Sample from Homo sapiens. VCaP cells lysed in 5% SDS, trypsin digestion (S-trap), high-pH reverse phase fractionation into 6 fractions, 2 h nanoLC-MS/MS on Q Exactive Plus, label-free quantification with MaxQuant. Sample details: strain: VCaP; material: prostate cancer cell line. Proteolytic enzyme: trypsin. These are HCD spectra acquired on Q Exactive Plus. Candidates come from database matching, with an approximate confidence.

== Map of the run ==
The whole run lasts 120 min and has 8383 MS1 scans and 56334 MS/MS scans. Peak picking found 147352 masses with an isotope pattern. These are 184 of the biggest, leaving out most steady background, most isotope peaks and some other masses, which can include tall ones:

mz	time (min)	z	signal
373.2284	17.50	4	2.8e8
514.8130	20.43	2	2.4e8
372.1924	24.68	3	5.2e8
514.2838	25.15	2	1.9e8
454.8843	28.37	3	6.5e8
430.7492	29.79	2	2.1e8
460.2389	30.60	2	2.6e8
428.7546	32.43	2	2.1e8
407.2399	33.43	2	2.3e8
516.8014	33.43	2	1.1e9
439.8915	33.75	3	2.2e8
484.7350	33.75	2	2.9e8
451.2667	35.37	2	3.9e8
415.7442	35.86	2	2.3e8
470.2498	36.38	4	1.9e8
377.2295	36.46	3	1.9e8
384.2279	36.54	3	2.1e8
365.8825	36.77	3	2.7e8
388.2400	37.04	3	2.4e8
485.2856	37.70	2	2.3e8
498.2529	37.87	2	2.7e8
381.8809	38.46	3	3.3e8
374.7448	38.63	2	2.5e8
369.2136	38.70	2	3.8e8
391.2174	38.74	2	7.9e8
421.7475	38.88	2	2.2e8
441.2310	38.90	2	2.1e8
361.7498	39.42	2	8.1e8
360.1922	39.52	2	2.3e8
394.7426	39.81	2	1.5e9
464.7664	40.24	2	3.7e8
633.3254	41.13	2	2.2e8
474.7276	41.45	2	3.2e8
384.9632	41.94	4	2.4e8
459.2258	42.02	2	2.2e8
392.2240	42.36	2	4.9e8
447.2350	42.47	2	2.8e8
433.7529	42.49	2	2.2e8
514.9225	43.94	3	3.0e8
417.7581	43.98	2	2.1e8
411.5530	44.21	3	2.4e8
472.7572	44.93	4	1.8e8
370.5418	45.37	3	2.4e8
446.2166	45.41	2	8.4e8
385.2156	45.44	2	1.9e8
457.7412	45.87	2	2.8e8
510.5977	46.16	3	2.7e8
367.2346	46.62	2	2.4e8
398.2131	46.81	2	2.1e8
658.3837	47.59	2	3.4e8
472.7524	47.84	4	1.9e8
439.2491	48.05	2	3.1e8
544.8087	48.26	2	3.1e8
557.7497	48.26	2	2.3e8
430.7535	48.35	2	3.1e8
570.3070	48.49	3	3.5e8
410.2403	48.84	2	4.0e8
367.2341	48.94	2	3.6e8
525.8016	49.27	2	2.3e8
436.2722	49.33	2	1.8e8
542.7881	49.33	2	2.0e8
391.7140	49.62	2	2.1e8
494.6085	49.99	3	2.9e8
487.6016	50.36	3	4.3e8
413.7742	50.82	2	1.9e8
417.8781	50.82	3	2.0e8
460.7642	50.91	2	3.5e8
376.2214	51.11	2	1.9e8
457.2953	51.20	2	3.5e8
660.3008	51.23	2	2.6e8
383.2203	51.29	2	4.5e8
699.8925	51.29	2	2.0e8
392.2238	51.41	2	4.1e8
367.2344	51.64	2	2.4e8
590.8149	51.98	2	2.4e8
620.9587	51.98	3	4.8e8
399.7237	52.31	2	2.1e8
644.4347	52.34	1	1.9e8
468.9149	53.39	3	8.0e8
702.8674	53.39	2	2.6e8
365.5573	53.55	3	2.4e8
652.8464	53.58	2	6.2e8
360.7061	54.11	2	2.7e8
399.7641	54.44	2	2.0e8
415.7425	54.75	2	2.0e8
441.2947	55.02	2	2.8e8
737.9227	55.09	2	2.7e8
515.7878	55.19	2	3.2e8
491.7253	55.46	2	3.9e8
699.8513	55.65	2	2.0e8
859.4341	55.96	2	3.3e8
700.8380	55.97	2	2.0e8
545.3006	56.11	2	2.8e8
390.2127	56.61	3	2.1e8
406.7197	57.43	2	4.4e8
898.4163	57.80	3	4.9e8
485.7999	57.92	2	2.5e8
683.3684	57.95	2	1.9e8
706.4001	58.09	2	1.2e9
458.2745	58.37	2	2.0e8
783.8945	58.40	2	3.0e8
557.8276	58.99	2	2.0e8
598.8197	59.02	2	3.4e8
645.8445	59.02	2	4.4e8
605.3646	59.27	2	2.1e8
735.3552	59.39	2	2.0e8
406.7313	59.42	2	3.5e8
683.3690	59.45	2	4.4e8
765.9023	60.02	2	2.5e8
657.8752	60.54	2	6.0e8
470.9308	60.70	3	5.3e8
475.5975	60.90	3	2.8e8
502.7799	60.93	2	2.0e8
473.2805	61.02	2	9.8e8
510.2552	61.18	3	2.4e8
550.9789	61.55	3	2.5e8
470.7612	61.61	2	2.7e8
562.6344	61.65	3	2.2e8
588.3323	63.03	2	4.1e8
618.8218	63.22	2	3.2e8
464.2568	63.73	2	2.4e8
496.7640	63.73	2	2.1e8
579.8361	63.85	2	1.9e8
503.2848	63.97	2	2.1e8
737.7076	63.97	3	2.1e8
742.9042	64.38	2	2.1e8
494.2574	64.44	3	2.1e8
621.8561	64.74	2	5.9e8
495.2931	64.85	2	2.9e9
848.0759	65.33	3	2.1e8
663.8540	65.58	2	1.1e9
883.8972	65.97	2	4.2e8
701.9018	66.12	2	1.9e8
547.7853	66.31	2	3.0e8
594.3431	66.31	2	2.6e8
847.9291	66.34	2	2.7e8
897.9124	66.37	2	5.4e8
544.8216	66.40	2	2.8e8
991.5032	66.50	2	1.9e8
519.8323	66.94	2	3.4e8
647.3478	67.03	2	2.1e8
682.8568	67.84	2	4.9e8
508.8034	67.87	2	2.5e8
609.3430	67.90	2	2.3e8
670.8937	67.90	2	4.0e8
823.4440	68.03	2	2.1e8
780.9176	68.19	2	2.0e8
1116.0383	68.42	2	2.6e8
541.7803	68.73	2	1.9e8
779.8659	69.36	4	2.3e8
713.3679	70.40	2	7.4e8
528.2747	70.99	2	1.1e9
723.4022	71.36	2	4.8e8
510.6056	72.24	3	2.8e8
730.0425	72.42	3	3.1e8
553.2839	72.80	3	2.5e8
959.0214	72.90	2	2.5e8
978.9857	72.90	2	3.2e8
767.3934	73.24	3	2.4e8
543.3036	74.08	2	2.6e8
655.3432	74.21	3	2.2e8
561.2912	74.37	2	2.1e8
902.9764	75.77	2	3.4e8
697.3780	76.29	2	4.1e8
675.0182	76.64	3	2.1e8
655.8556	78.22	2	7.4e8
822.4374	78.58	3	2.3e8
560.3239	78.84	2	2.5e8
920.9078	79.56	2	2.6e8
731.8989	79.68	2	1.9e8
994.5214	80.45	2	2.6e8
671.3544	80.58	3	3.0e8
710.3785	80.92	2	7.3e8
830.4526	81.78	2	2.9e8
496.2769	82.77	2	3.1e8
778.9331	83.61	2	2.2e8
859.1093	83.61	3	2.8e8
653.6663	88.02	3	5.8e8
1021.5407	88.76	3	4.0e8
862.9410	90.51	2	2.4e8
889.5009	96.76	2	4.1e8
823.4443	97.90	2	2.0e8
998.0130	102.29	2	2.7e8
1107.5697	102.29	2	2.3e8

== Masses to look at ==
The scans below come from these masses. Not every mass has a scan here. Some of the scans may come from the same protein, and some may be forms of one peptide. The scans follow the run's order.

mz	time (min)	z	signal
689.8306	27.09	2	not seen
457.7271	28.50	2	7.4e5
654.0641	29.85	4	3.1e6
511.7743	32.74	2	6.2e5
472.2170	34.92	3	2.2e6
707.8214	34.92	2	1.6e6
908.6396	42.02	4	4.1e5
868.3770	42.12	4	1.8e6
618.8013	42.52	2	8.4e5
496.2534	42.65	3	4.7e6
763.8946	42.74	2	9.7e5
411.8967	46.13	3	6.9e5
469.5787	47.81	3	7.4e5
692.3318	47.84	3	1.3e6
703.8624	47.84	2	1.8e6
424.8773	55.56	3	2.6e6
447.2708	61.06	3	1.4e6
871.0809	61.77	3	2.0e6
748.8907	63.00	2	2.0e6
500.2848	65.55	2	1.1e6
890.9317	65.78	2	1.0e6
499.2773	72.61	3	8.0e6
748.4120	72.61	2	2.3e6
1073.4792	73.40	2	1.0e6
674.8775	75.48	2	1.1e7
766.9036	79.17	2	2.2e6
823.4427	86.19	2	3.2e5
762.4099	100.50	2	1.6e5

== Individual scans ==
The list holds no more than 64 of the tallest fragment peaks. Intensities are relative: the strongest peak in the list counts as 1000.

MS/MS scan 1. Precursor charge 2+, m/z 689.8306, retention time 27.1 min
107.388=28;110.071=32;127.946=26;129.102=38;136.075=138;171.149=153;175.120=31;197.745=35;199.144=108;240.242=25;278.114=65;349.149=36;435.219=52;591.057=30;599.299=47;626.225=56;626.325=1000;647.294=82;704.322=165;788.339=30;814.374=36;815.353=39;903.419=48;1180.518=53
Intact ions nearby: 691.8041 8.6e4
Assignment: VVYNAQGPN(deam)GSSGK, fairly high
Fragment matches: y1-H2O = 129.102 | imm(Y) = 136.075 | a2 = 171.149 | b2 = 199.144 | internal YNA = 349.149 | y5 = 435.219 | y7 = 647.294 | y8 = 704.322 | y9-H2O = 814.374 | y9-NH3 = 815.353 | y10 = 903.419 | y12 = 1180.518

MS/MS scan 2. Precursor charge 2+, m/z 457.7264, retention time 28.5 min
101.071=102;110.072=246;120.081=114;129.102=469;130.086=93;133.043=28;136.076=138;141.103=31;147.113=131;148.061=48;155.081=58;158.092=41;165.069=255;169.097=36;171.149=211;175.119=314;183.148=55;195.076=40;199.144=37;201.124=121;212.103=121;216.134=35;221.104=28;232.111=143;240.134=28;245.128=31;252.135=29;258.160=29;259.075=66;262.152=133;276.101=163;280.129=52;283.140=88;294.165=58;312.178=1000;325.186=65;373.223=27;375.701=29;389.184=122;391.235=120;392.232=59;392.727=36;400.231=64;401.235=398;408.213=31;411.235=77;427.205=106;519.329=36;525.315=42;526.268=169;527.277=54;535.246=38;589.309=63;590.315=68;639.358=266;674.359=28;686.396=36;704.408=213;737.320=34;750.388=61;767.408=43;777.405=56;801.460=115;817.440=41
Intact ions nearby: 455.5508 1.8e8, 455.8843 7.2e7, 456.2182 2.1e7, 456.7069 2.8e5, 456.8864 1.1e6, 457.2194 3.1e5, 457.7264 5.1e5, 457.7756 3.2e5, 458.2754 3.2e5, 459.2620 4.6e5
Assignment: M(ox)QLVDHR, fairly high
Fragment matches: imm(Q) = 101.071 | imm(H) = 110.072 | y1-NH3 = 158.092 | y1 = 175.119 | b2-CH4SO = 212.103 | b2-NH3 = 259.075 | b2 = 276.101 | y2-H2O = 294.165 | y2 = 312.178 | b3-CH4SO = 325.186 | y6-NH3++ = 375.701 | b3 = 389.184 | y3 = 427.205 | y5 = 639.358 | y6-NH3 = 750.388 | y6 = 767.408

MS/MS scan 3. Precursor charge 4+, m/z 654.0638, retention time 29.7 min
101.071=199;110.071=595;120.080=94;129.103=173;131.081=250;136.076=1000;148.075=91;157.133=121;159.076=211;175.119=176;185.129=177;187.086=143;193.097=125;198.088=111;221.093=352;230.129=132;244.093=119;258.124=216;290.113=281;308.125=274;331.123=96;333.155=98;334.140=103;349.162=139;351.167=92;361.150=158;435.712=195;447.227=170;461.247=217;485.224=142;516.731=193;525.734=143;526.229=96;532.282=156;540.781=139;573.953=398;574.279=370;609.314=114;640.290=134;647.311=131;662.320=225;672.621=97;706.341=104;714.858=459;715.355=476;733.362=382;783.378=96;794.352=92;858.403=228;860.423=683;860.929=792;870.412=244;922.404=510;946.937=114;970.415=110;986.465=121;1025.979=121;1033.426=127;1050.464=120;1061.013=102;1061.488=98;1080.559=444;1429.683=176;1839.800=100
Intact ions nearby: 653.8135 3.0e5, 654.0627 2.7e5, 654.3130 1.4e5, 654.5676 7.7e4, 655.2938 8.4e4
Assignment: YGSALASAGDPGHPN(deam)HPLHASQNSAR, low; else YGSALASAGDPGHPNHPLHASQNSAR via the M+1 peak, very low
Deamidation and a 13C precursor both add about 1 Da.
Fragment matches for the leading candidate: imm(Q) = 101.071 | imm(H) = 110.071 | internal SA-CO = 131.081 | imm(Y) = 136.076 | internal AL-CO = 157.133 | internal SA = 159.076 | y1 = 175.119 | internal AL = 185.129 | a2 = 193.097 | b2 = 221.093 | internal AGD = 244.093 | b3-H2O = 290.113 | b3 = 308.125 | internal SAGD = 331.123 | b4-H2O = 361.150 | y8++ = 435.712 | y4 = 447.227 | y10++ = 540.781 | y16+++ = 574.279 | y11++ = 609.314 | y6 = 662.320 | y13-H2O++ = 706.341 | y13++ = 715.355 | y7 = 733.362 | y16++ = 860.929 | y8 = 870.412 | y18++ = 946.937 | y20++ = 1025.979 | y21++ = 1061.488 | y10 = 1080.559 | y13 = 1429.683

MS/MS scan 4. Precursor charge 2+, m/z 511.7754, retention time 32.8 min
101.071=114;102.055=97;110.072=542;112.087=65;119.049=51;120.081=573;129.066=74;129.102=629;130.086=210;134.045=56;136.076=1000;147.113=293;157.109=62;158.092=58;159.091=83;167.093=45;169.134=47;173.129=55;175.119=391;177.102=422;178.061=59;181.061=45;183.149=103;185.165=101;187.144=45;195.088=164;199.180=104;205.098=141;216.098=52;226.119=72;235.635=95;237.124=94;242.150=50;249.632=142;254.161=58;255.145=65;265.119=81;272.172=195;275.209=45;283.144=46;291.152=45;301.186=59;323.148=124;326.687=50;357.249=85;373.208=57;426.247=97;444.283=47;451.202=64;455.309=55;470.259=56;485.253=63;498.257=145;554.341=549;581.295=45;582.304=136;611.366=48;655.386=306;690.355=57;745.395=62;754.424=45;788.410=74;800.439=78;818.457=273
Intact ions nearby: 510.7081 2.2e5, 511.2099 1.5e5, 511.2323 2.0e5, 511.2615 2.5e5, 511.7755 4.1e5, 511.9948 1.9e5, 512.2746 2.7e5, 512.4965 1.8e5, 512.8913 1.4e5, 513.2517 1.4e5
Assignment: GFYTPRPGK, high
Fragment matches: imm(R-NH3) = 112.087 | imm(F) = 120.081 | y1-H2O = 129.102 | y1-NH3 = 130.086 | imm(Y) = 136.076 | y1 = 147.113 | a2 = 177.102 | b2 = 205.098 | internal YT-CO = 237.124 | internal PR = 254.161 | internal YT = 265.119 | y3 = 301.186 | b4-H2O = 451.202 | y5 = 554.341 | y6 = 655.386 | y7-H2O = 800.439 | y7 = 818.457
Likely also present: RGFHM(ox)VTNESPLK/3 at m/z 511.26, with y3 = 357.249 | y4 = 444.283 | b4 = 498.257 | y7 = 788.410

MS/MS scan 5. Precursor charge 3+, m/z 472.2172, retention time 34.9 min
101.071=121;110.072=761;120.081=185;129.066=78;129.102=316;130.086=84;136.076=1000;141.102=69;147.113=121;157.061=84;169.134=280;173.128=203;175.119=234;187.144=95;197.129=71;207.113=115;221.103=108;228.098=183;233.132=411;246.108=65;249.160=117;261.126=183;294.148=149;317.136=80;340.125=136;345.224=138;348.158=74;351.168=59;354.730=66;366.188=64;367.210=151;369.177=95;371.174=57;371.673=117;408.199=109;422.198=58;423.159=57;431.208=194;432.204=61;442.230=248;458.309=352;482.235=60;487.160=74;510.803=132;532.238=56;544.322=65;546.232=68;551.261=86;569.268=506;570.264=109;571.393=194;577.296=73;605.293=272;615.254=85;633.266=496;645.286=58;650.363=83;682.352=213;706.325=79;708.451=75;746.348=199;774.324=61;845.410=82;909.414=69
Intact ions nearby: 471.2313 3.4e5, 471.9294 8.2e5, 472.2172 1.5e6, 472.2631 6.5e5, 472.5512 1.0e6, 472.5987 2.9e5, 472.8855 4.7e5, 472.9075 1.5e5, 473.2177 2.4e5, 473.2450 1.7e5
Assignment: M(ox)LSSAYISDHM(ox)K, high
Fragment matches: imm(H) = 110.072 | y1-H2O = 129.102 | y1-NH3 = 130.086 | imm(Y) = 136.076 | y1 = 147.113 | b2-CH4SO = 197.129 | internal SSA-H2O = 228.098 | a2 = 233.132 | internal SSA = 246.108 | b2 = 261.126 | y2 = 294.148 | y5++ = 317.136 | internal SDH = 340.125 | b3 = 348.158 | y3-CH4SO = 367.210 | y3 = 431.208 | b5-CH4SO = 442.230 | y4-CH4SO = 482.235 | internal SDHM(ox) = 487.160 | y4 = 546.232 | y5-CH4SO = 569.268 | b6-CH4SO = 605.293 | y5-H2O = 615.254 | y5 = 633.266 | y6-CH4SO = 682.352 | y6 = 746.348 | y7-CH4SO = 845.410 | y7 = 909.414

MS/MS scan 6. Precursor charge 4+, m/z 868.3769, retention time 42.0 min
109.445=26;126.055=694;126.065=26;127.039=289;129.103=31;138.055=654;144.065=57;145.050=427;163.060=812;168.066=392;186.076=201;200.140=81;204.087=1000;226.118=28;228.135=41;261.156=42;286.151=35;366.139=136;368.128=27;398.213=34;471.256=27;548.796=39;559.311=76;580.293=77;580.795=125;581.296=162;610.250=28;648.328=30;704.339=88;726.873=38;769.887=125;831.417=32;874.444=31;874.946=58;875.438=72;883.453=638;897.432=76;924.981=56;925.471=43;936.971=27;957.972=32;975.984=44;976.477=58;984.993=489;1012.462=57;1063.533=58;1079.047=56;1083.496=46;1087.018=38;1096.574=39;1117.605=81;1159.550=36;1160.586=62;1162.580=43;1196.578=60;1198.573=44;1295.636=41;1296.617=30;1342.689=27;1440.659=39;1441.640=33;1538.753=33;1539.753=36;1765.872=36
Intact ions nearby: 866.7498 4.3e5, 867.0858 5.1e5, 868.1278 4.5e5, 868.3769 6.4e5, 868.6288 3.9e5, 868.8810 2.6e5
Assignment: N(HexNAc2Hex8)ISGVVLADHSGAFHNK via the M+2 peak, fairly high
Fragment matches: y1-H2O = 129.103 | HexNAc fragment oxonium = 138.055 | HexNAc fragment oxonium = 144.065 | HexNAc-2H2O oxonium = 168.066 | HexNAc-H2O oxonium = 186.076 | a2 = 200.140 | HexNAc oxonium = 204.087 | b2 = 228.135 | y2 = 261.156 | HexHexNAc oxonium = 366.139 | y3 = 398.213 | b5 = 471.256 | y12++ = 648.328 | y15++ = 769.887 | Y0++ = 883.453 | y8 = 897.432 | Y1++ = 984.993 | y9 = 1012.462 | y10 = 1083.496 | y11 = 1196.578 | y12 = 1295.636

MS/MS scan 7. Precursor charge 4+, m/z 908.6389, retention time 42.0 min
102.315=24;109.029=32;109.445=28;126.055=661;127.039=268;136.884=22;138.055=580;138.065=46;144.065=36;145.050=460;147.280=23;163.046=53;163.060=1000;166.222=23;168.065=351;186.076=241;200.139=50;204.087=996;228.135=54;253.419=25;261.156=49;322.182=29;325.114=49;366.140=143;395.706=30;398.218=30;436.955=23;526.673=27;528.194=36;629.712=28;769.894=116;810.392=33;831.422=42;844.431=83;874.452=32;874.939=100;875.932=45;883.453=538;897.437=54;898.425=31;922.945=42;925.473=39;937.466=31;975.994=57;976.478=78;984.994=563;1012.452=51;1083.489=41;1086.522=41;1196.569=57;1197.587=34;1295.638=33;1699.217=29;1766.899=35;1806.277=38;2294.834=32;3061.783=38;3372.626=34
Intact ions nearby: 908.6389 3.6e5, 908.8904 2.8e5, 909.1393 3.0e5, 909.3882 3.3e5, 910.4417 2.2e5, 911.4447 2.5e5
Assignment: N(HexNAc2Hex9)ISGVVLADHSGAFHNK via the M+1 peak, fairly high
Fragment matches: HexNAc fragment oxonium = 138.055 | HexNAc fragment oxonium = 144.065 | HexNAc-2H2O oxonium = 168.065 | HexNAc-H2O oxonium = 186.076 | a2 = 200.139 | HexNAc oxonium = 204.087 | b2 = 228.135 | y2 = 261.156 | HexHexNAc oxonium = 366.140 | y3 = 398.218 | Hex2HexNAc oxonium = 528.194 | y15++ = 769.894 | b16++ = 810.392 | Y0++ = 883.453 | y8 = 897.437 | Y1++ = 984.994 | y9 = 1012.452 | y10 = 1083.489 | Y2++ = 1086.522 | y11 = 1196.569 | y12 = 1295.638

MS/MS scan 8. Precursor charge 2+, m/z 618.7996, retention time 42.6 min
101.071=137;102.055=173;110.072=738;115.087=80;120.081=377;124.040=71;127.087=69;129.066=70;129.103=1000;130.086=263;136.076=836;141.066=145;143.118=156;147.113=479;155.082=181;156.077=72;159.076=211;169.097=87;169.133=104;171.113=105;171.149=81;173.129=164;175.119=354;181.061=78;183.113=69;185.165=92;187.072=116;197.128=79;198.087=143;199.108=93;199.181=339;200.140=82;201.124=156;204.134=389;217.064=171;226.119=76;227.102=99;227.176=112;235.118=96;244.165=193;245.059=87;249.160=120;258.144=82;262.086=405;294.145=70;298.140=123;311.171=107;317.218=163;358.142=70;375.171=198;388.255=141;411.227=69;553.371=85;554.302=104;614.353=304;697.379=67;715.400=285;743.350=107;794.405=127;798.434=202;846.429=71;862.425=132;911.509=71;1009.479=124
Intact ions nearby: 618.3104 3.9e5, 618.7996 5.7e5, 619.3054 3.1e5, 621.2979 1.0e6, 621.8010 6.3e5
Assignment: M(ox)NLM(ox)TPEALGK, high
Fragment matches: imm(E) = 102.055 | y1-H2O = 129.103 | y1-NH3 = 130.086 | y1 = 147.113 | b2-CH4SO = 198.087 | y2 = 204.134 | b2-NH3 = 245.059 | b2 = 262.086 | internal PEA = 298.140 | b3-CH4SO = 311.171 | y3 = 317.218 | b3-NH3 = 358.142 | b3 = 375.171 | y4 = 388.255 | internal PEAL = 411.227 | y6 = 614.353 | y7 = 715.400 | y8-CH4SO = 798.434

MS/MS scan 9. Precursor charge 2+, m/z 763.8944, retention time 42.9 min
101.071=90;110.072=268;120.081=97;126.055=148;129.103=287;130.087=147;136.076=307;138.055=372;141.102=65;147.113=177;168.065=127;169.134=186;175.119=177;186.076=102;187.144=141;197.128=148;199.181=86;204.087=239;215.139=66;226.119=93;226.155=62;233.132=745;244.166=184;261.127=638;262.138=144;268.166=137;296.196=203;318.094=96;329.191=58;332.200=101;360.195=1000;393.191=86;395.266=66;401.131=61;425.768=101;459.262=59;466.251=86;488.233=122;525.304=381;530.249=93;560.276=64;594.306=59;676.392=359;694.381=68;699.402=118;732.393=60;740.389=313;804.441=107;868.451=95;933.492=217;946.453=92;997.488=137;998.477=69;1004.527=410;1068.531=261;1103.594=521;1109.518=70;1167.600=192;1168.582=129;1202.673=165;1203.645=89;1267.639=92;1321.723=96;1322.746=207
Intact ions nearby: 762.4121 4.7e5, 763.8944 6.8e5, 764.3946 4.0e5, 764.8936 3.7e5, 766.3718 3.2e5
Assignment: M(ox)LVVAEQPLHAM(ox)R, high
Fragment matches: imm(Q) = 101.071 | imm(H) = 110.072 | y1 = 175.119 | b2-CH4SO = 197.128 | a2 = 233.132 | b2 = 261.127 | b3-CH4SO = 296.196 | y3-CH4SO = 329.191 | a3 = 332.200 | b3 = 360.195 | y3 = 393.191 | b4-CH4SO = 395.266 | b4 = 459.262 | y4-CH4SO = 466.251 | y4 = 530.249 | y6-CH4SO = 676.392 | y6 = 740.389 | y7 = 868.451 | y8-CH4SO = 933.492 | y8 = 997.488 | y9-CH4SO = 1004.527 | y9 = 1068.531 | y10-CH4SO = 1103.594 | y10 = 1167.600

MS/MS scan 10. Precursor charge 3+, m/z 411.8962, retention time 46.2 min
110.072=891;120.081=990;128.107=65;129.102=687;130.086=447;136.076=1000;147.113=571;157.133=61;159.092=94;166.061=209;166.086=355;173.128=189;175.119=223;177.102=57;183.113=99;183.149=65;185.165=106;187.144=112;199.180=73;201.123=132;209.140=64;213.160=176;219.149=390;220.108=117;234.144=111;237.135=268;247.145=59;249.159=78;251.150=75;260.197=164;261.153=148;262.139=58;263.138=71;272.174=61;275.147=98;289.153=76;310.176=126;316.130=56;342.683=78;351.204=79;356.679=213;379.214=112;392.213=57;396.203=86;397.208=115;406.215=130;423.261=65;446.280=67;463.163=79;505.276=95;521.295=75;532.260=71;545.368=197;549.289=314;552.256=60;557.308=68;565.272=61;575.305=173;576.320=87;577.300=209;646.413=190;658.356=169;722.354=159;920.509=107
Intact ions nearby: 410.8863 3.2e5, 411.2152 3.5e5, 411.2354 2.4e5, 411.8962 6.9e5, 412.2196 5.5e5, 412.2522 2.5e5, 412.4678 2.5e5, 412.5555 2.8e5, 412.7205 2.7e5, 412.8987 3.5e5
Assignment: (fo)-RLNHYVLYK, low
Fragment matches: imm(H) = 110.072 | y1-H2O = 129.102 | y1-NH3 = 130.086 | imm(Y) = 136.076 | y1 = 147.113 | b4++ = 275.147 | y2 = 310.176 | b5++ = 356.679 | b6-H2O++ = 397.208 | b6++ = 406.215 | y3 = 423.261 | a4 = 521.295 | b4-NH3 = 532.260 | b4 = 549.289

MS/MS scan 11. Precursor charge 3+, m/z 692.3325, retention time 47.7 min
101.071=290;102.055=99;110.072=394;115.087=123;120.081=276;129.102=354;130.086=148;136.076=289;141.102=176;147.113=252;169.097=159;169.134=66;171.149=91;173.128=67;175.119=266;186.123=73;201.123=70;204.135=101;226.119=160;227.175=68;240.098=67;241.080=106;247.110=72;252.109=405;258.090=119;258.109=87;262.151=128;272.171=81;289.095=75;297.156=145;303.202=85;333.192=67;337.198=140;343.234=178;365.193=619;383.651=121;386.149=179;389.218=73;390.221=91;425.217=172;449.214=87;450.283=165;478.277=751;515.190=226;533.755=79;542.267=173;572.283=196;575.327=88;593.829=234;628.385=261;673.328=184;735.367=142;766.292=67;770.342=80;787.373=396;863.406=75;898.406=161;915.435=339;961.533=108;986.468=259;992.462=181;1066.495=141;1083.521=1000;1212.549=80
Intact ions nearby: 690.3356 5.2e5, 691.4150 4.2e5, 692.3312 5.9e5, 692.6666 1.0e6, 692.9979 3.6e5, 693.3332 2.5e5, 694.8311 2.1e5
Assignment: GGHILPC(cam)QEPAQNTFYSR, high
Fragment matches: imm(Q) = 101.071 | imm(E) = 102.055 | imm(H) = 110.072 | imm(F) = 120.081 | imm(Y) = 136.076 | internal PA-CO = 141.102 | internal PA = 169.097 | y1 = 175.119 | internal IL = 227.175 | internal QE-H2O = 240.098 | b3 = 252.109 | internal PC(cam) = 258.090 | internal QE = 258.109 | y2 = 262.151 | internal C(cam)Q = 289.095 | internal PAQ = 297.156 | a4 = 337.198 | b4 = 365.193 | internal PC(cam)Q = 386.149 | y3 = 425.217 | y7-H2O++ = 449.214 | a5 = 450.283 | b5 = 478.277 | internal PC(cam)QE = 515.190 | y9-NH3++ = 533.755 | y9++ = 542.267 | y4 = 572.283 | b6 = 575.327 | y5 = 673.328 | b7 = 735.367 | y6-NH3 = 770.342 | y6 = 787.373 | y7-NH3 = 898.406 | y7 = 915.435 | y8 = 986.468 | b9 = 992.462 | y9-NH3 = 1066.495 | y9 = 1083.521

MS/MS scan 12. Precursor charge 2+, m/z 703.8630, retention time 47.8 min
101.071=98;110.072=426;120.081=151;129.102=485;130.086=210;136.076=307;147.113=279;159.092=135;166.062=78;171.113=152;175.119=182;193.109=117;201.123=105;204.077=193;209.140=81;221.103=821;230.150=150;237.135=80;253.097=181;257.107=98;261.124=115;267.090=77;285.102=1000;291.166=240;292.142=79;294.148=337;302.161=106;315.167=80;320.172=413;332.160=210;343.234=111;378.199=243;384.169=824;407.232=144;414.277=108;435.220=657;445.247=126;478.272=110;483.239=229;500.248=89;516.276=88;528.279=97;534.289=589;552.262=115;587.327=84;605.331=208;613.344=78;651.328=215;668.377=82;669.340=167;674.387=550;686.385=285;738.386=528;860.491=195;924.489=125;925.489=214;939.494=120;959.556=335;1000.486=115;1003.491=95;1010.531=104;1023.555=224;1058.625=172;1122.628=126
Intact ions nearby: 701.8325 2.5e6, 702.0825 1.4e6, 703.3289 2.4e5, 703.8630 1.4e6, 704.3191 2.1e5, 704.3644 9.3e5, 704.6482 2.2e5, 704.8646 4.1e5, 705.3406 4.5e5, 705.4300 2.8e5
Assignment: M(ox)HVVSVPYALM(ox)K, high
Fragment matches: imm(H) = 110.072 | y1-H2O = 129.102 | y1-NH3 = 130.086 | imm(Y) = 136.076 | y1 = 147.113 | b2-CH4SO = 221.103 | y2-CH4SO = 230.150 | a2 = 257.107 | b2-H2O = 267.090 | b2 = 285.102 | y2 = 294.148 | b3-CH4SO = 320.172 | internal PYA = 332.160 | y3-CH4SO = 343.234 | b3 = 384.169 | y3 = 407.232 | internal PYAL = 445.247 | y4 = 478.272 | b4 = 483.239 | b5-H2O = 552.262 | b6-H2O = 651.328 | b6 = 669.340 | y6-CH4SO = 674.387 | y6 = 738.386 | y8-CH4SO = 860.491 | y8 = 924.489 | y9-CH4SO = 959.556 | b9 = 1000.486 | y9 = 1023.555 | y10-CH4SO = 1058.625 | y10 = 1122.628

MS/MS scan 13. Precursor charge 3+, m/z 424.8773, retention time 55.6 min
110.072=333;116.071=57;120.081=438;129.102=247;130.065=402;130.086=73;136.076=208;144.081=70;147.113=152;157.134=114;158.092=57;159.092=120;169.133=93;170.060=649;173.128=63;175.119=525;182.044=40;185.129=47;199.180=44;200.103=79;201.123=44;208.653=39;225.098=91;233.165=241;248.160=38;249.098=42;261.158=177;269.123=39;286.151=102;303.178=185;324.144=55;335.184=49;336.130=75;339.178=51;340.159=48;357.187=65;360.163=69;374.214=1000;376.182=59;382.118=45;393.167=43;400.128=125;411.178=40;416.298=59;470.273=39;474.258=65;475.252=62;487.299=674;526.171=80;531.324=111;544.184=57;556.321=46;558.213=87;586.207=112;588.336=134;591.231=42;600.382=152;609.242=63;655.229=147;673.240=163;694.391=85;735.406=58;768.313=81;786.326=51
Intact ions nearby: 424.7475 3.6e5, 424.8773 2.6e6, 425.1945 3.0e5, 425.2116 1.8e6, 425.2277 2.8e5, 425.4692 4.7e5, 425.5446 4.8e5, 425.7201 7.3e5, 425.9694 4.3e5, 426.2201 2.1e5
Assignment: DM(ox)HWSLLAQR, high
Fragment matches: imm(H) = 110.072 | internal LA-CO = 157.134 | y1-NH3 = 158.092 | imm(W) = 159.092 | internal SL-CO = 173.128 | y1 = 175.119 | internal LA = 185.129 | internal AQ = 200.103 | internal SL = 201.123 | y2-NH3 = 286.151 | y2 = 303.178 | internal HW = 324.144 | b3-CH4SO = 336.130 | y3-NH3 = 357.187 | y3 = 374.214 | b3-H2O = 382.118 | internal HWS-H2O = 393.167 | b3 = 400.128 | internal HWS = 411.178 | y4-NH3 = 470.273 | y4 = 487.299 | a4 = 558.213 | b4 = 586.207 | y5 = 600.382 | b5-CH4SO = 609.242 | b5-H2O = 655.229 | b5 = 673.240 | b6-H2O = 768.313 | b6 = 786.326

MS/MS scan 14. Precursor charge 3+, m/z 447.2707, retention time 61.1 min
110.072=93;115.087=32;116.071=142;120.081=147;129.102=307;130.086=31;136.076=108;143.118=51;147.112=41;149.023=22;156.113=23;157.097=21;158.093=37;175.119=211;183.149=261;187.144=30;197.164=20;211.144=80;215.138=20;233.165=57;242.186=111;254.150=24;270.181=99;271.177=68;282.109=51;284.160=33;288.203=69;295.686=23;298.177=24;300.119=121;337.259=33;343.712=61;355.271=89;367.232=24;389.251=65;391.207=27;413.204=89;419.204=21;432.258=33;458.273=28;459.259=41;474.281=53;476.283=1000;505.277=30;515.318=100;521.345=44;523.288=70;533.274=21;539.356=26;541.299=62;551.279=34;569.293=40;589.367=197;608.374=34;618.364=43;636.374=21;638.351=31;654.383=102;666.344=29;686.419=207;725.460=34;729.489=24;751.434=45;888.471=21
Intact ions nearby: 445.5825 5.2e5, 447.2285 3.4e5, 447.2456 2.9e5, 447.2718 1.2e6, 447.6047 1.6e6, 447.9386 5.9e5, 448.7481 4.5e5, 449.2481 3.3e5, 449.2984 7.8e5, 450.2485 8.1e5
Assignment: IKLPSDPISTLR, high
Fragment matches: y1-NH3 = 158.093 | y1 = 175.119 | internal LP-CO = 183.149 | internal TL-CO = 187.144 | internal LP = 211.144 | internal TL = 215.138 | b2 = 242.186 | b5++ = 270.181 | y2-NH3 = 271.177 | internal PSD-H2O = 282.109 | y2 = 288.203 | internal LPS = 298.177 | internal PSD = 300.119 | b3-H2O = 337.259 | y6++ = 343.712 | b3 = 355.271 | y3 = 389.251 | internal LPSD = 413.204 | y4-H2O = 458.273 | y4-NH3 = 459.259 | y4 = 476.283 | b5-H2O = 521.345 | b5 = 539.356 | y10-NH3++ = 541.299 | y5 = 589.367 | b6-H2O = 636.374 | b6 = 654.383 | y6 = 686.419 | b7 = 751.434 | y8 = 888.471

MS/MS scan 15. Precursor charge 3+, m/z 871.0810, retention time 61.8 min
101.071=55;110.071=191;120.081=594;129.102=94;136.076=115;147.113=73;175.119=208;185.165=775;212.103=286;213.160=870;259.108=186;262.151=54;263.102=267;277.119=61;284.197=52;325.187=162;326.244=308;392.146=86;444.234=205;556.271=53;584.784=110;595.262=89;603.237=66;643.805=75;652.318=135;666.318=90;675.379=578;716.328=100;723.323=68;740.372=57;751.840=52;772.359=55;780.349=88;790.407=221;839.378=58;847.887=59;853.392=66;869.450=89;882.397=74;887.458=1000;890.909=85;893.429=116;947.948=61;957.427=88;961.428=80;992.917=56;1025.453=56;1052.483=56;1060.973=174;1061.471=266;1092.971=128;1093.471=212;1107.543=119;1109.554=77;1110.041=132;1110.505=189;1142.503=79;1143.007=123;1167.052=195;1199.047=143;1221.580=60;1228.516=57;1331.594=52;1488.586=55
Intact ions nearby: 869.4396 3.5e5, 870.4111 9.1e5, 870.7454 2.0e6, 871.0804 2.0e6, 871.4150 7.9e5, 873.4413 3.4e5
Assignment: IVLVAEQRPDASEEDSFQWM(ox)SR via the M+2 peak, medium; else IVLVAEQRPDASEEDSFQW(ox)MSR via the M+2 peak, very low
Too few site-determining ions to place the modification firmly.
Fragment matches for the leading candidate: imm(Q) = 101.071 | imm(F) = 120.081 | y1 = 175.119 | a2 = 185.165 | b2 = 213.160 | y2 = 262.151 | internal LVA = 284.197 | b3 = 326.244 | y4 = 595.262 | y5 = 723.323 | y7-CH4SO = 893.429 | y7 = 957.427 | y16++ = 992.917 | y18-CH4SO++ = 1060.973 | y18-CH4SO++ M+1 = 1061.471 | y18++ = 1092.971 | y18++ M+1 = 1093.471 | y19-CH4SO++ = 1110.505 | y19++ = 1142.503 | y19++ M+1 = 1143.007 | y20++ = 1199.047 | y12 = 1488.586

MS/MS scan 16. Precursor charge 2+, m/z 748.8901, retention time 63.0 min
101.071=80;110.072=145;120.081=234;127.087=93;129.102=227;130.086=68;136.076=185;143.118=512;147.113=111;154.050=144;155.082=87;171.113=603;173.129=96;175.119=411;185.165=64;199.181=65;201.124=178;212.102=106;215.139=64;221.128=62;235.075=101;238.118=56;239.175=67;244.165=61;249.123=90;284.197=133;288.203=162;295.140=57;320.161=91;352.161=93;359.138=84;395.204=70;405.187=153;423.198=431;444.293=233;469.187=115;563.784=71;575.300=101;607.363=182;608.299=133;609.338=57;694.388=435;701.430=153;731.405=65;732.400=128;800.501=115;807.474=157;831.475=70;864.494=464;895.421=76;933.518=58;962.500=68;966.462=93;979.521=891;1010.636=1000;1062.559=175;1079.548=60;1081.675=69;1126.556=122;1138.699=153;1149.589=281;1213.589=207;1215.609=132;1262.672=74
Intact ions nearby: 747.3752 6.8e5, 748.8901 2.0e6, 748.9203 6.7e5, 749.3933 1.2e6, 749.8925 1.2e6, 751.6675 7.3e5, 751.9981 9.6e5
Assignment: AVLSM(ox)N(deam)GLSYGVIR, high
Fragment matches: imm(Y) = 136.076 | a2 = 143.118 | b2 = 171.113 | internal LS-CO = 173.129 | y1 = 175.119 | internal LS = 201.124 | internal SM(ox) = 235.075 | b3 = 284.197 | y2 = 288.203 | internal YGV = 320.161 | y4 = 444.293 | y10++ = 563.784 | y6 = 694.388 | y7 = 807.474 | y8 = 864.494 | y9-NH3 = 962.500 | y9 = 979.521 | y10-CH4SO = 1062.559 | y10 = 1126.556 | y11-CH4SO = 1149.589 | y11 = 1213.589 | y12-CH4SO = 1262.672

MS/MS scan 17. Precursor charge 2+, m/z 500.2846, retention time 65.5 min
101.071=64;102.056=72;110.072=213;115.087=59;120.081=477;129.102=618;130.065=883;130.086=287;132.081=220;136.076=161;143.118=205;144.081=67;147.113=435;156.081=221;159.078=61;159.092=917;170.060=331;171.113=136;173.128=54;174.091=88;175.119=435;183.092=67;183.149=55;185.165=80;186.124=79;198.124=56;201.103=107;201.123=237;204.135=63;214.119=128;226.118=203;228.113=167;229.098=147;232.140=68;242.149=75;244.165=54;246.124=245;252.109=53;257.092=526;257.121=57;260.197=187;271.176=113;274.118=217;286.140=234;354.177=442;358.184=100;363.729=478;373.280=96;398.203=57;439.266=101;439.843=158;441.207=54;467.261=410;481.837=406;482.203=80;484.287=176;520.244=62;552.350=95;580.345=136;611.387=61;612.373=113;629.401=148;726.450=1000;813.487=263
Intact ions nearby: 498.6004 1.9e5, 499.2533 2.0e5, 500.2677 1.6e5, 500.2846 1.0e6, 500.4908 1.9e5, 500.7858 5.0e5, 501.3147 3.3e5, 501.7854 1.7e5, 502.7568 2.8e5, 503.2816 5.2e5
Assignment: WSPQQLLK, high
Fragment matches: imm(Q) = 101.071 | y1-H2O = 129.102 | y1-NH3 = 130.086 | y1 = 147.113 | imm(W) = 159.092 | a2 = 246.124 | y2 = 260.197 | b2 = 274.118 | internal PQQ = 354.177 | y6++ = 363.729 | y3 = 373.280 | internal SPQQ = 441.207 | internal PQQL = 467.261 | b4-NH3 = 482.203 | internal PQQLL = 580.345 | y5-NH3 = 612.373 | y5 = 629.401 | y6 = 726.450 | y7 = 813.487

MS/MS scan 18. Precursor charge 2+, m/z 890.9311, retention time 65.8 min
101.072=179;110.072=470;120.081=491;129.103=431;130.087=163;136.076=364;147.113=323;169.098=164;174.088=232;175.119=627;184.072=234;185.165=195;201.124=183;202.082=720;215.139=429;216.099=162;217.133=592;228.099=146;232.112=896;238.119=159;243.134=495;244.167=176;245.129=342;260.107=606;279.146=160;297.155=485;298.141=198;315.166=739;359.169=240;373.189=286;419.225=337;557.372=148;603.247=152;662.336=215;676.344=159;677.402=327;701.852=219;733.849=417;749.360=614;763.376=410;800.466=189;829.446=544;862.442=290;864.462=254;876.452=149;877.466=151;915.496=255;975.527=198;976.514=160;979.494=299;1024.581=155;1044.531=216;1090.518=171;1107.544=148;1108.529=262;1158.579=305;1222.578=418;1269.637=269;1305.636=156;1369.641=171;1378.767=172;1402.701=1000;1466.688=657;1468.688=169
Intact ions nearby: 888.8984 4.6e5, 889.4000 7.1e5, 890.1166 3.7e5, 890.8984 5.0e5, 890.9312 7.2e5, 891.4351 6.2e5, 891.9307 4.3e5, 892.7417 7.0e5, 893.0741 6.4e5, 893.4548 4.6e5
Assignment: NSLPFNEDTTNM(ox)ILR, high
Fragment matches: imm(F) = 120.081 | a2 = 174.088 | y1 = 175.119 | b2-H2O = 184.072 | b2 = 202.082 | b3-H2O = 297.155 | b3-NH3 = 298.141 | b3 = 315.166 | internal PFN = 359.169 | y12-CH4SO++ = 701.852 | y12++ = 733.849 | y7-CH4SO = 800.466 | y7 = 864.462 | y8-CH4SO = 915.496 | y8 = 979.494 | y9-CH4SO = 1044.531 | y9-H2O = 1090.518 | y9 = 1108.529 | y10-CH4SO = 1158.579 | y10 = 1222.578 | y11-CH4SO = 1305.636 | y11 = 1369.641 | y12-CH4SO = 1402.701 | y12 = 1466.688

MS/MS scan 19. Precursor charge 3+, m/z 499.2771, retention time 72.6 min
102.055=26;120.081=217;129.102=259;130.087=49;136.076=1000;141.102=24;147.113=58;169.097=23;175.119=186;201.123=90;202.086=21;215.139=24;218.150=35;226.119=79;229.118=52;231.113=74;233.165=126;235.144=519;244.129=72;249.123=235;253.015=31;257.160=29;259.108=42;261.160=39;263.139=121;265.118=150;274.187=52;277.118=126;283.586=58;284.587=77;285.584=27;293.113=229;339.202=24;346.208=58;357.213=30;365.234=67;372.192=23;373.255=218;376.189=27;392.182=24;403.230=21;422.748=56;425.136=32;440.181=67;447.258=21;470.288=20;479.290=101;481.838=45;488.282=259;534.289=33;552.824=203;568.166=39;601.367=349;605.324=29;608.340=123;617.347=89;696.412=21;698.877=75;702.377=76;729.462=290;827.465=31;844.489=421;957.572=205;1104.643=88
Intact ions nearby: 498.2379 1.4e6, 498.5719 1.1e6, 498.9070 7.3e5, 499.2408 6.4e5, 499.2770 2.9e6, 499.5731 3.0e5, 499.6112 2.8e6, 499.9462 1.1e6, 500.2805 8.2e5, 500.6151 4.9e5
Assignment: VYEFLDKLDVVR, high
Fragment matches: imm(E) = 102.055 | imm(F) = 120.081 | imm(Y) = 136.076 | y1 = 175.119 | internal LD-CO = 201.123 | internal LD = 229.118 | internal FL-CO = 233.165 | a2 = 235.144 | internal DK = 244.129 | internal EF-CO = 249.123 | y2-NH3 = 257.160 | internal EF-H2O = 259.108 | internal FL = 261.160 | b2 = 263.139 | internal YE-CO = 265.118 | y2 = 274.187 | internal EF = 277.118 | internal YE = 293.113 | internal LDK = 357.213 | y6++ = 365.234 | y3 = 373.255 | internal FLD = 376.189 | b3 = 392.182 | y7++ = 422.748 | internal YEF = 440.181 | y8-H2O++ = 470.288 | y8++ = 479.290 | y4 = 488.282 | y9++ = 552.824 | y5 = 601.367 | y10-H2O++ = 608.340 | y10++ = 617.347 | y11++ = 698.877 | y6 = 729.462 | y7-NH3 = 827.465 | y7 = 844.489 | y8 = 957.572 | y9 = 1104.643

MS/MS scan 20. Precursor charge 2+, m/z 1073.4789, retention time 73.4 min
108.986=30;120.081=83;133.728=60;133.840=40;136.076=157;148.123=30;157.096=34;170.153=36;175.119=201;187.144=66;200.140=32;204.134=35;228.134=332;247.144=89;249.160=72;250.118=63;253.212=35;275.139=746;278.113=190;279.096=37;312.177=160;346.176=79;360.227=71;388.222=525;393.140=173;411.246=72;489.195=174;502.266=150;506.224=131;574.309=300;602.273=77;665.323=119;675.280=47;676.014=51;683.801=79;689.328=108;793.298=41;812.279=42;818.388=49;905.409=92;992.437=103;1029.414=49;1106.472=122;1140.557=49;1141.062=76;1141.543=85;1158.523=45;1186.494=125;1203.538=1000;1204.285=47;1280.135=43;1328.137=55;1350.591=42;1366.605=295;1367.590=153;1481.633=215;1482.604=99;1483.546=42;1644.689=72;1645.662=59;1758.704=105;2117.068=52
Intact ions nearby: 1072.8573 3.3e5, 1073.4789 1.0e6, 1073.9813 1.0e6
Assignment: (fo)-FVINYDYPNSSEDYVHR, fairly high
Fragment matches: imm(F) = 120.081 | imm(Y) = 136.076 | y1 = 175.119 | internal IN-CO = 200.140 | internal IN = 228.134 | a2 = 247.144 | internal NY-CO = 250.118 | b2 = 275.139 | internal NY = 278.113 | internal YD = 279.096 | y2 = 312.177 | a3 = 360.227 | b3 = 388.222 | internal NYD = 393.140 | y3 = 411.246 | b4 = 502.266 | internal INYD = 506.224 | y4 = 574.309 | y10++ = 602.273 | b5 = 665.323 | y11++ = 683.801 | y5 = 689.328 | y7 = 905.409 | y8 = 992.437 | y9 = 1106.472 | y10 = 1203.538 | y11 = 1366.605 | y12 = 1481.633 | y13 = 1644.689

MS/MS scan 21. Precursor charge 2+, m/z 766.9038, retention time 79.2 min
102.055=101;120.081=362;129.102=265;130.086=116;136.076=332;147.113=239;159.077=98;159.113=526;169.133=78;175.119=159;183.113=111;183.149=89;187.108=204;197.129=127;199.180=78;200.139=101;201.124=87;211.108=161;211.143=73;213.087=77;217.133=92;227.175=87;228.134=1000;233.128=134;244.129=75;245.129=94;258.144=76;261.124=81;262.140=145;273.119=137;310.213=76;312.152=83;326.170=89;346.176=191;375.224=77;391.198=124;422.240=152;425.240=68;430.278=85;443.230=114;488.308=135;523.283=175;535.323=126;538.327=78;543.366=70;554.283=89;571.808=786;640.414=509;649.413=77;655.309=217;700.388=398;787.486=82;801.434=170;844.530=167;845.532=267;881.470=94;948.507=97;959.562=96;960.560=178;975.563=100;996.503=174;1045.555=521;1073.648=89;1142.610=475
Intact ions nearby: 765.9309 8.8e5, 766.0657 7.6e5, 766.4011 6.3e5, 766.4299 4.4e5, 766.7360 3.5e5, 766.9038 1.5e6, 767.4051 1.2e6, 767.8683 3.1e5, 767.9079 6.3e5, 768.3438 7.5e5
Assignment: LNYPPFTPDILDK, high
Fragment matches: imm(F) = 120.081 | y1-H2O = 129.102 | y1-NH3 = 130.086 | imm(Y) = 136.076 | y1 = 147.113 | internal IL-CO = 199.180 | a2 = 200.139 | b2-NH3 = 211.108 | internal PD = 213.087 | internal PF-CO = 217.133 | internal IL = 227.175 | b2 = 228.134 | internal YP-CO = 233.128 | y2-H2O = 244.129 | internal PF = 245.129 | internal YP = 261.124 | y2 = 262.140 | internal PDI = 326.170 | internal PFT = 346.176 | y3 = 375.224 | b3 = 391.198 | internal PPFT = 443.230 | y4 = 488.308 | y9++ = 523.283 | internal PDILD = 554.283 | y10++ = 571.808 | internal PPFTPD = 655.309 | y6 = 700.388 | y7 = 801.434 | y8 = 948.507 | y9 = 1045.555 | y10 = 1142.610
Likely also present: SVGNTIDPVILFQK/2 at m/z 765.93, with b2 = 187.108 | y3 = 422.240 | y4 = 535.323 | y7 = 844.530 | y8 = 959.562

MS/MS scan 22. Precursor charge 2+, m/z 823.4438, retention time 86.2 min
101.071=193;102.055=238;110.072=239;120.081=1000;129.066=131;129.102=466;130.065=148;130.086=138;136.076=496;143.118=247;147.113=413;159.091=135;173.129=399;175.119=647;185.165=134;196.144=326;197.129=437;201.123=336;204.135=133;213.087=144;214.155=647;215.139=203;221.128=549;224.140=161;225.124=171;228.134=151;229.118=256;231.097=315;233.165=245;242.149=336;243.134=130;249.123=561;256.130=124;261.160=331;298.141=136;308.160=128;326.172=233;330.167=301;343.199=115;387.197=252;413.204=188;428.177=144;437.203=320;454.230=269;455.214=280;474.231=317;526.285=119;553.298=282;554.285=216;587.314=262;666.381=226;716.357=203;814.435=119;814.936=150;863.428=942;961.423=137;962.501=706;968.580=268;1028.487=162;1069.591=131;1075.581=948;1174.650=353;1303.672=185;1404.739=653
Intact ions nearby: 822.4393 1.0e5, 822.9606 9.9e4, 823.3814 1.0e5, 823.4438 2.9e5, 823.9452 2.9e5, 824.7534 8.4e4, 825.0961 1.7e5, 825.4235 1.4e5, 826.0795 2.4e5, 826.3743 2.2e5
Assignment: QLTEVLVFELSPDR, high
Fragment matches: a1 = 101.071 | imm(E) = 102.055 | imm(F) = 120.081 | internal LS-CO = 173.129 | y1 = 175.119 | internal LT-H2O = 197.129 | internal LS = 201.123 | internal PD = 213.087 | a2 = 214.155 | internal LT = 215.139 | b2-H2O = 224.140 | b2-NH3 = 225.124 | internal EV = 229.118 | internal TE = 231.097 | b2 = 242.149 | internal EL = 243.134 | b3-NH3 = 326.172 | internal TEV = 330.167 | b3 = 343.199 | y3 = 387.197 | internal LSPD = 413.204 | b4-H2O = 454.230 | b4-NH3 = 455.214 | y4 = 474.231 | b5-H2O = 553.298 | b5-NH3 = 554.285 | y5 = 587.314 | b6-H2O = 666.381 | y6 = 716.357 | precursor-H2O++ = 814.435 | precursor-NH3++ = 814.936 | y7 = 863.428 | y8 = 962.501 | y9 = 1075.581 | y10 = 1174.650 | y12 = 1404.739

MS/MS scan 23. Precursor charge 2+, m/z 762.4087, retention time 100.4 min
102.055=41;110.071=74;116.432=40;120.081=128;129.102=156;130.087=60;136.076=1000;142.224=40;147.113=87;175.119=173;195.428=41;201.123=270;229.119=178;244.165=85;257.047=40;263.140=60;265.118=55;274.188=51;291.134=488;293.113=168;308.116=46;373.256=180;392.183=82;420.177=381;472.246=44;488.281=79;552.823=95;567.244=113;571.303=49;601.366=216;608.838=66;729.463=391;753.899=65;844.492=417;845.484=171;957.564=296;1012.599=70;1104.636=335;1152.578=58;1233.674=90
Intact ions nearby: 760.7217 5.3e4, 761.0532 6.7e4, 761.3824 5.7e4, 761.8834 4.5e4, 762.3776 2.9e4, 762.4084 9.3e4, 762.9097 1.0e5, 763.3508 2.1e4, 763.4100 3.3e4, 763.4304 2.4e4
Compared with scan 19, the neutral mass is about 27.99 Da heavier. Recurring here: that scan's y3, y4, y5, y6, y7, y8, y9 and y9++. Moved by the same mass: that scan's b2 to 291.134, b3 to 420.177.
Assignment: (fo)-VYEFLDKLDVVR, fairly high
Fragment matches: imm(E) = 102.055 | imm(F) = 120.081 | imm(Y) = 136.076 | y1 = 175.119 | internal LD-CO = 201.123 | internal LD = 229.119 | a2 = 263.140 | internal YE-CO = 265.118 | y2 = 274.188 | b2 = 291.134 | internal YE = 293.113 | y3 = 373.256 | a3 = 392.183 | b3 = 420.177 | y4 = 488.281 | y9++ = 552.823 | b4 = 567.244 | y5 = 601.366 | y10-NH3++ = 608.838 | y6 = 729.463 | precursor-NH3++ = 753.899 | y7 = 844.492 | y8 = 957.564 | y9 = 1104.636 | y10 = 1233.674

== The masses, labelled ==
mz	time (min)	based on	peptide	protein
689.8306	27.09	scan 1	VVYNAQGPN(deam)GSSGK	RAB27B
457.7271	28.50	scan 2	M(ox)QLVDHR	DDX17
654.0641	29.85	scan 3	YGSALASAGDPGHPN(deam)HPLHASQNSAR (uncertain)	UBR5
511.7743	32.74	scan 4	GFYTPRPGK	UBR5
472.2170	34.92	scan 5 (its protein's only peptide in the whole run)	M(ox)LSSAYISDHM(ox)K	MAZ (rests on one peptide)
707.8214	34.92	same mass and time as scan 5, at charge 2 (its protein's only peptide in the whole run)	M(ox)LSSAYISDHM(ox)K	MAZ (rests on one peptide)
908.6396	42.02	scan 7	N(HexNAc2Hex9)ISGVVLADHSGAFHNK via the M+1 peak	NCSTN
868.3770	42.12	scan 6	N(HexNAc2Hex8)ISGVVLADHSGAFHNK via the M+2 peak	NCSTN
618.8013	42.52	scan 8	M(ox)NLM(ox)TPEALGK	EXOC8
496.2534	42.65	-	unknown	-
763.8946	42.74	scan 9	M(ox)LVVAEQPLHAM(ox)R	UBR5
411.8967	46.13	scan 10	(fo)-RLNHYVLYK (only a guess)	PSMD3, if the peptide is right
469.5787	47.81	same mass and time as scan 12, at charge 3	M(ox)HVVSVPYALM(ox)K	DIP2A
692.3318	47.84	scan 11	GGHILPC(cam)QEPAQNTFYSR	SI
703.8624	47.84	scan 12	M(ox)HVVSVPYALM(ox)K	DIP2A
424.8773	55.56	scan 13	DM(ox)HWSLLAQR	DIP2A
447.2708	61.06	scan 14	IKLPSDPISTLR	SI
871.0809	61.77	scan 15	IVLVAEQRPDASEEDSFQWM(ox)SR via the M+2 peak (site uncertain)	DIP2A
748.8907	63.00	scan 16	AVLSM(ox)N(deam)GLSYGVIR	DIP2A
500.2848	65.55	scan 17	WSPQQLLK	EIF2AK4
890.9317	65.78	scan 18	NSLPFNEDTTNM(ox)ILR	SI
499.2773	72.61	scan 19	VYEFLDKLDVVR	PSMD3
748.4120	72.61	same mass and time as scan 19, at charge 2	VYEFLDKLDVVR	PSMD3
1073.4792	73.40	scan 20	(fo)-FVINYDYPNSSEDYVHR	DDX17
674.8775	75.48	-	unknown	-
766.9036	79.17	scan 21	LNYPPFTPDILDK	SI
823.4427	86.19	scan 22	QLTEVLVFELSPDR	EXOC8
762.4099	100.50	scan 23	(fo)-VYEFLDKLDVVR	PSMD3

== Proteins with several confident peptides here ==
- Scans 2 and 20: 2 peptides of Probable ATP-dependent RNA helicase DDX17 (DDX17, Q92841). These scans cover residues 489-505 and 549-555 of its 729 residues.
- Scans 3, 4 and 9: 3 peptides of E3 ubiquitin-protein ligase UBR5 (UBR5, O95071). These scans cover residues 1855-1880, 2512-2520 and 2643-2655 of its 2799 residues.
- Scans 8 and 22: 2 peptides of Exocyst complex component 8 (EXOC8, Q8IYI6). These scans cover residues 389-402 and 578-588 of its 725 residues.
- Scans 11, 14, 18 and 21: 4 peptides of Sucrase-isomaltase, intestinal (SI, P14410). These scans cover residues 525-537, 1008-1019, 1687-1704 and 1794-1808 of its 1827 residues.
- Scans 12, 13, 15 and 16: 4 peptides of Disco-interacting protein 2 homolog A (DIP2A, Q14689). These scans cover residues 575-586, 610-619, 691-704 and 855-876 of its 1571 residues.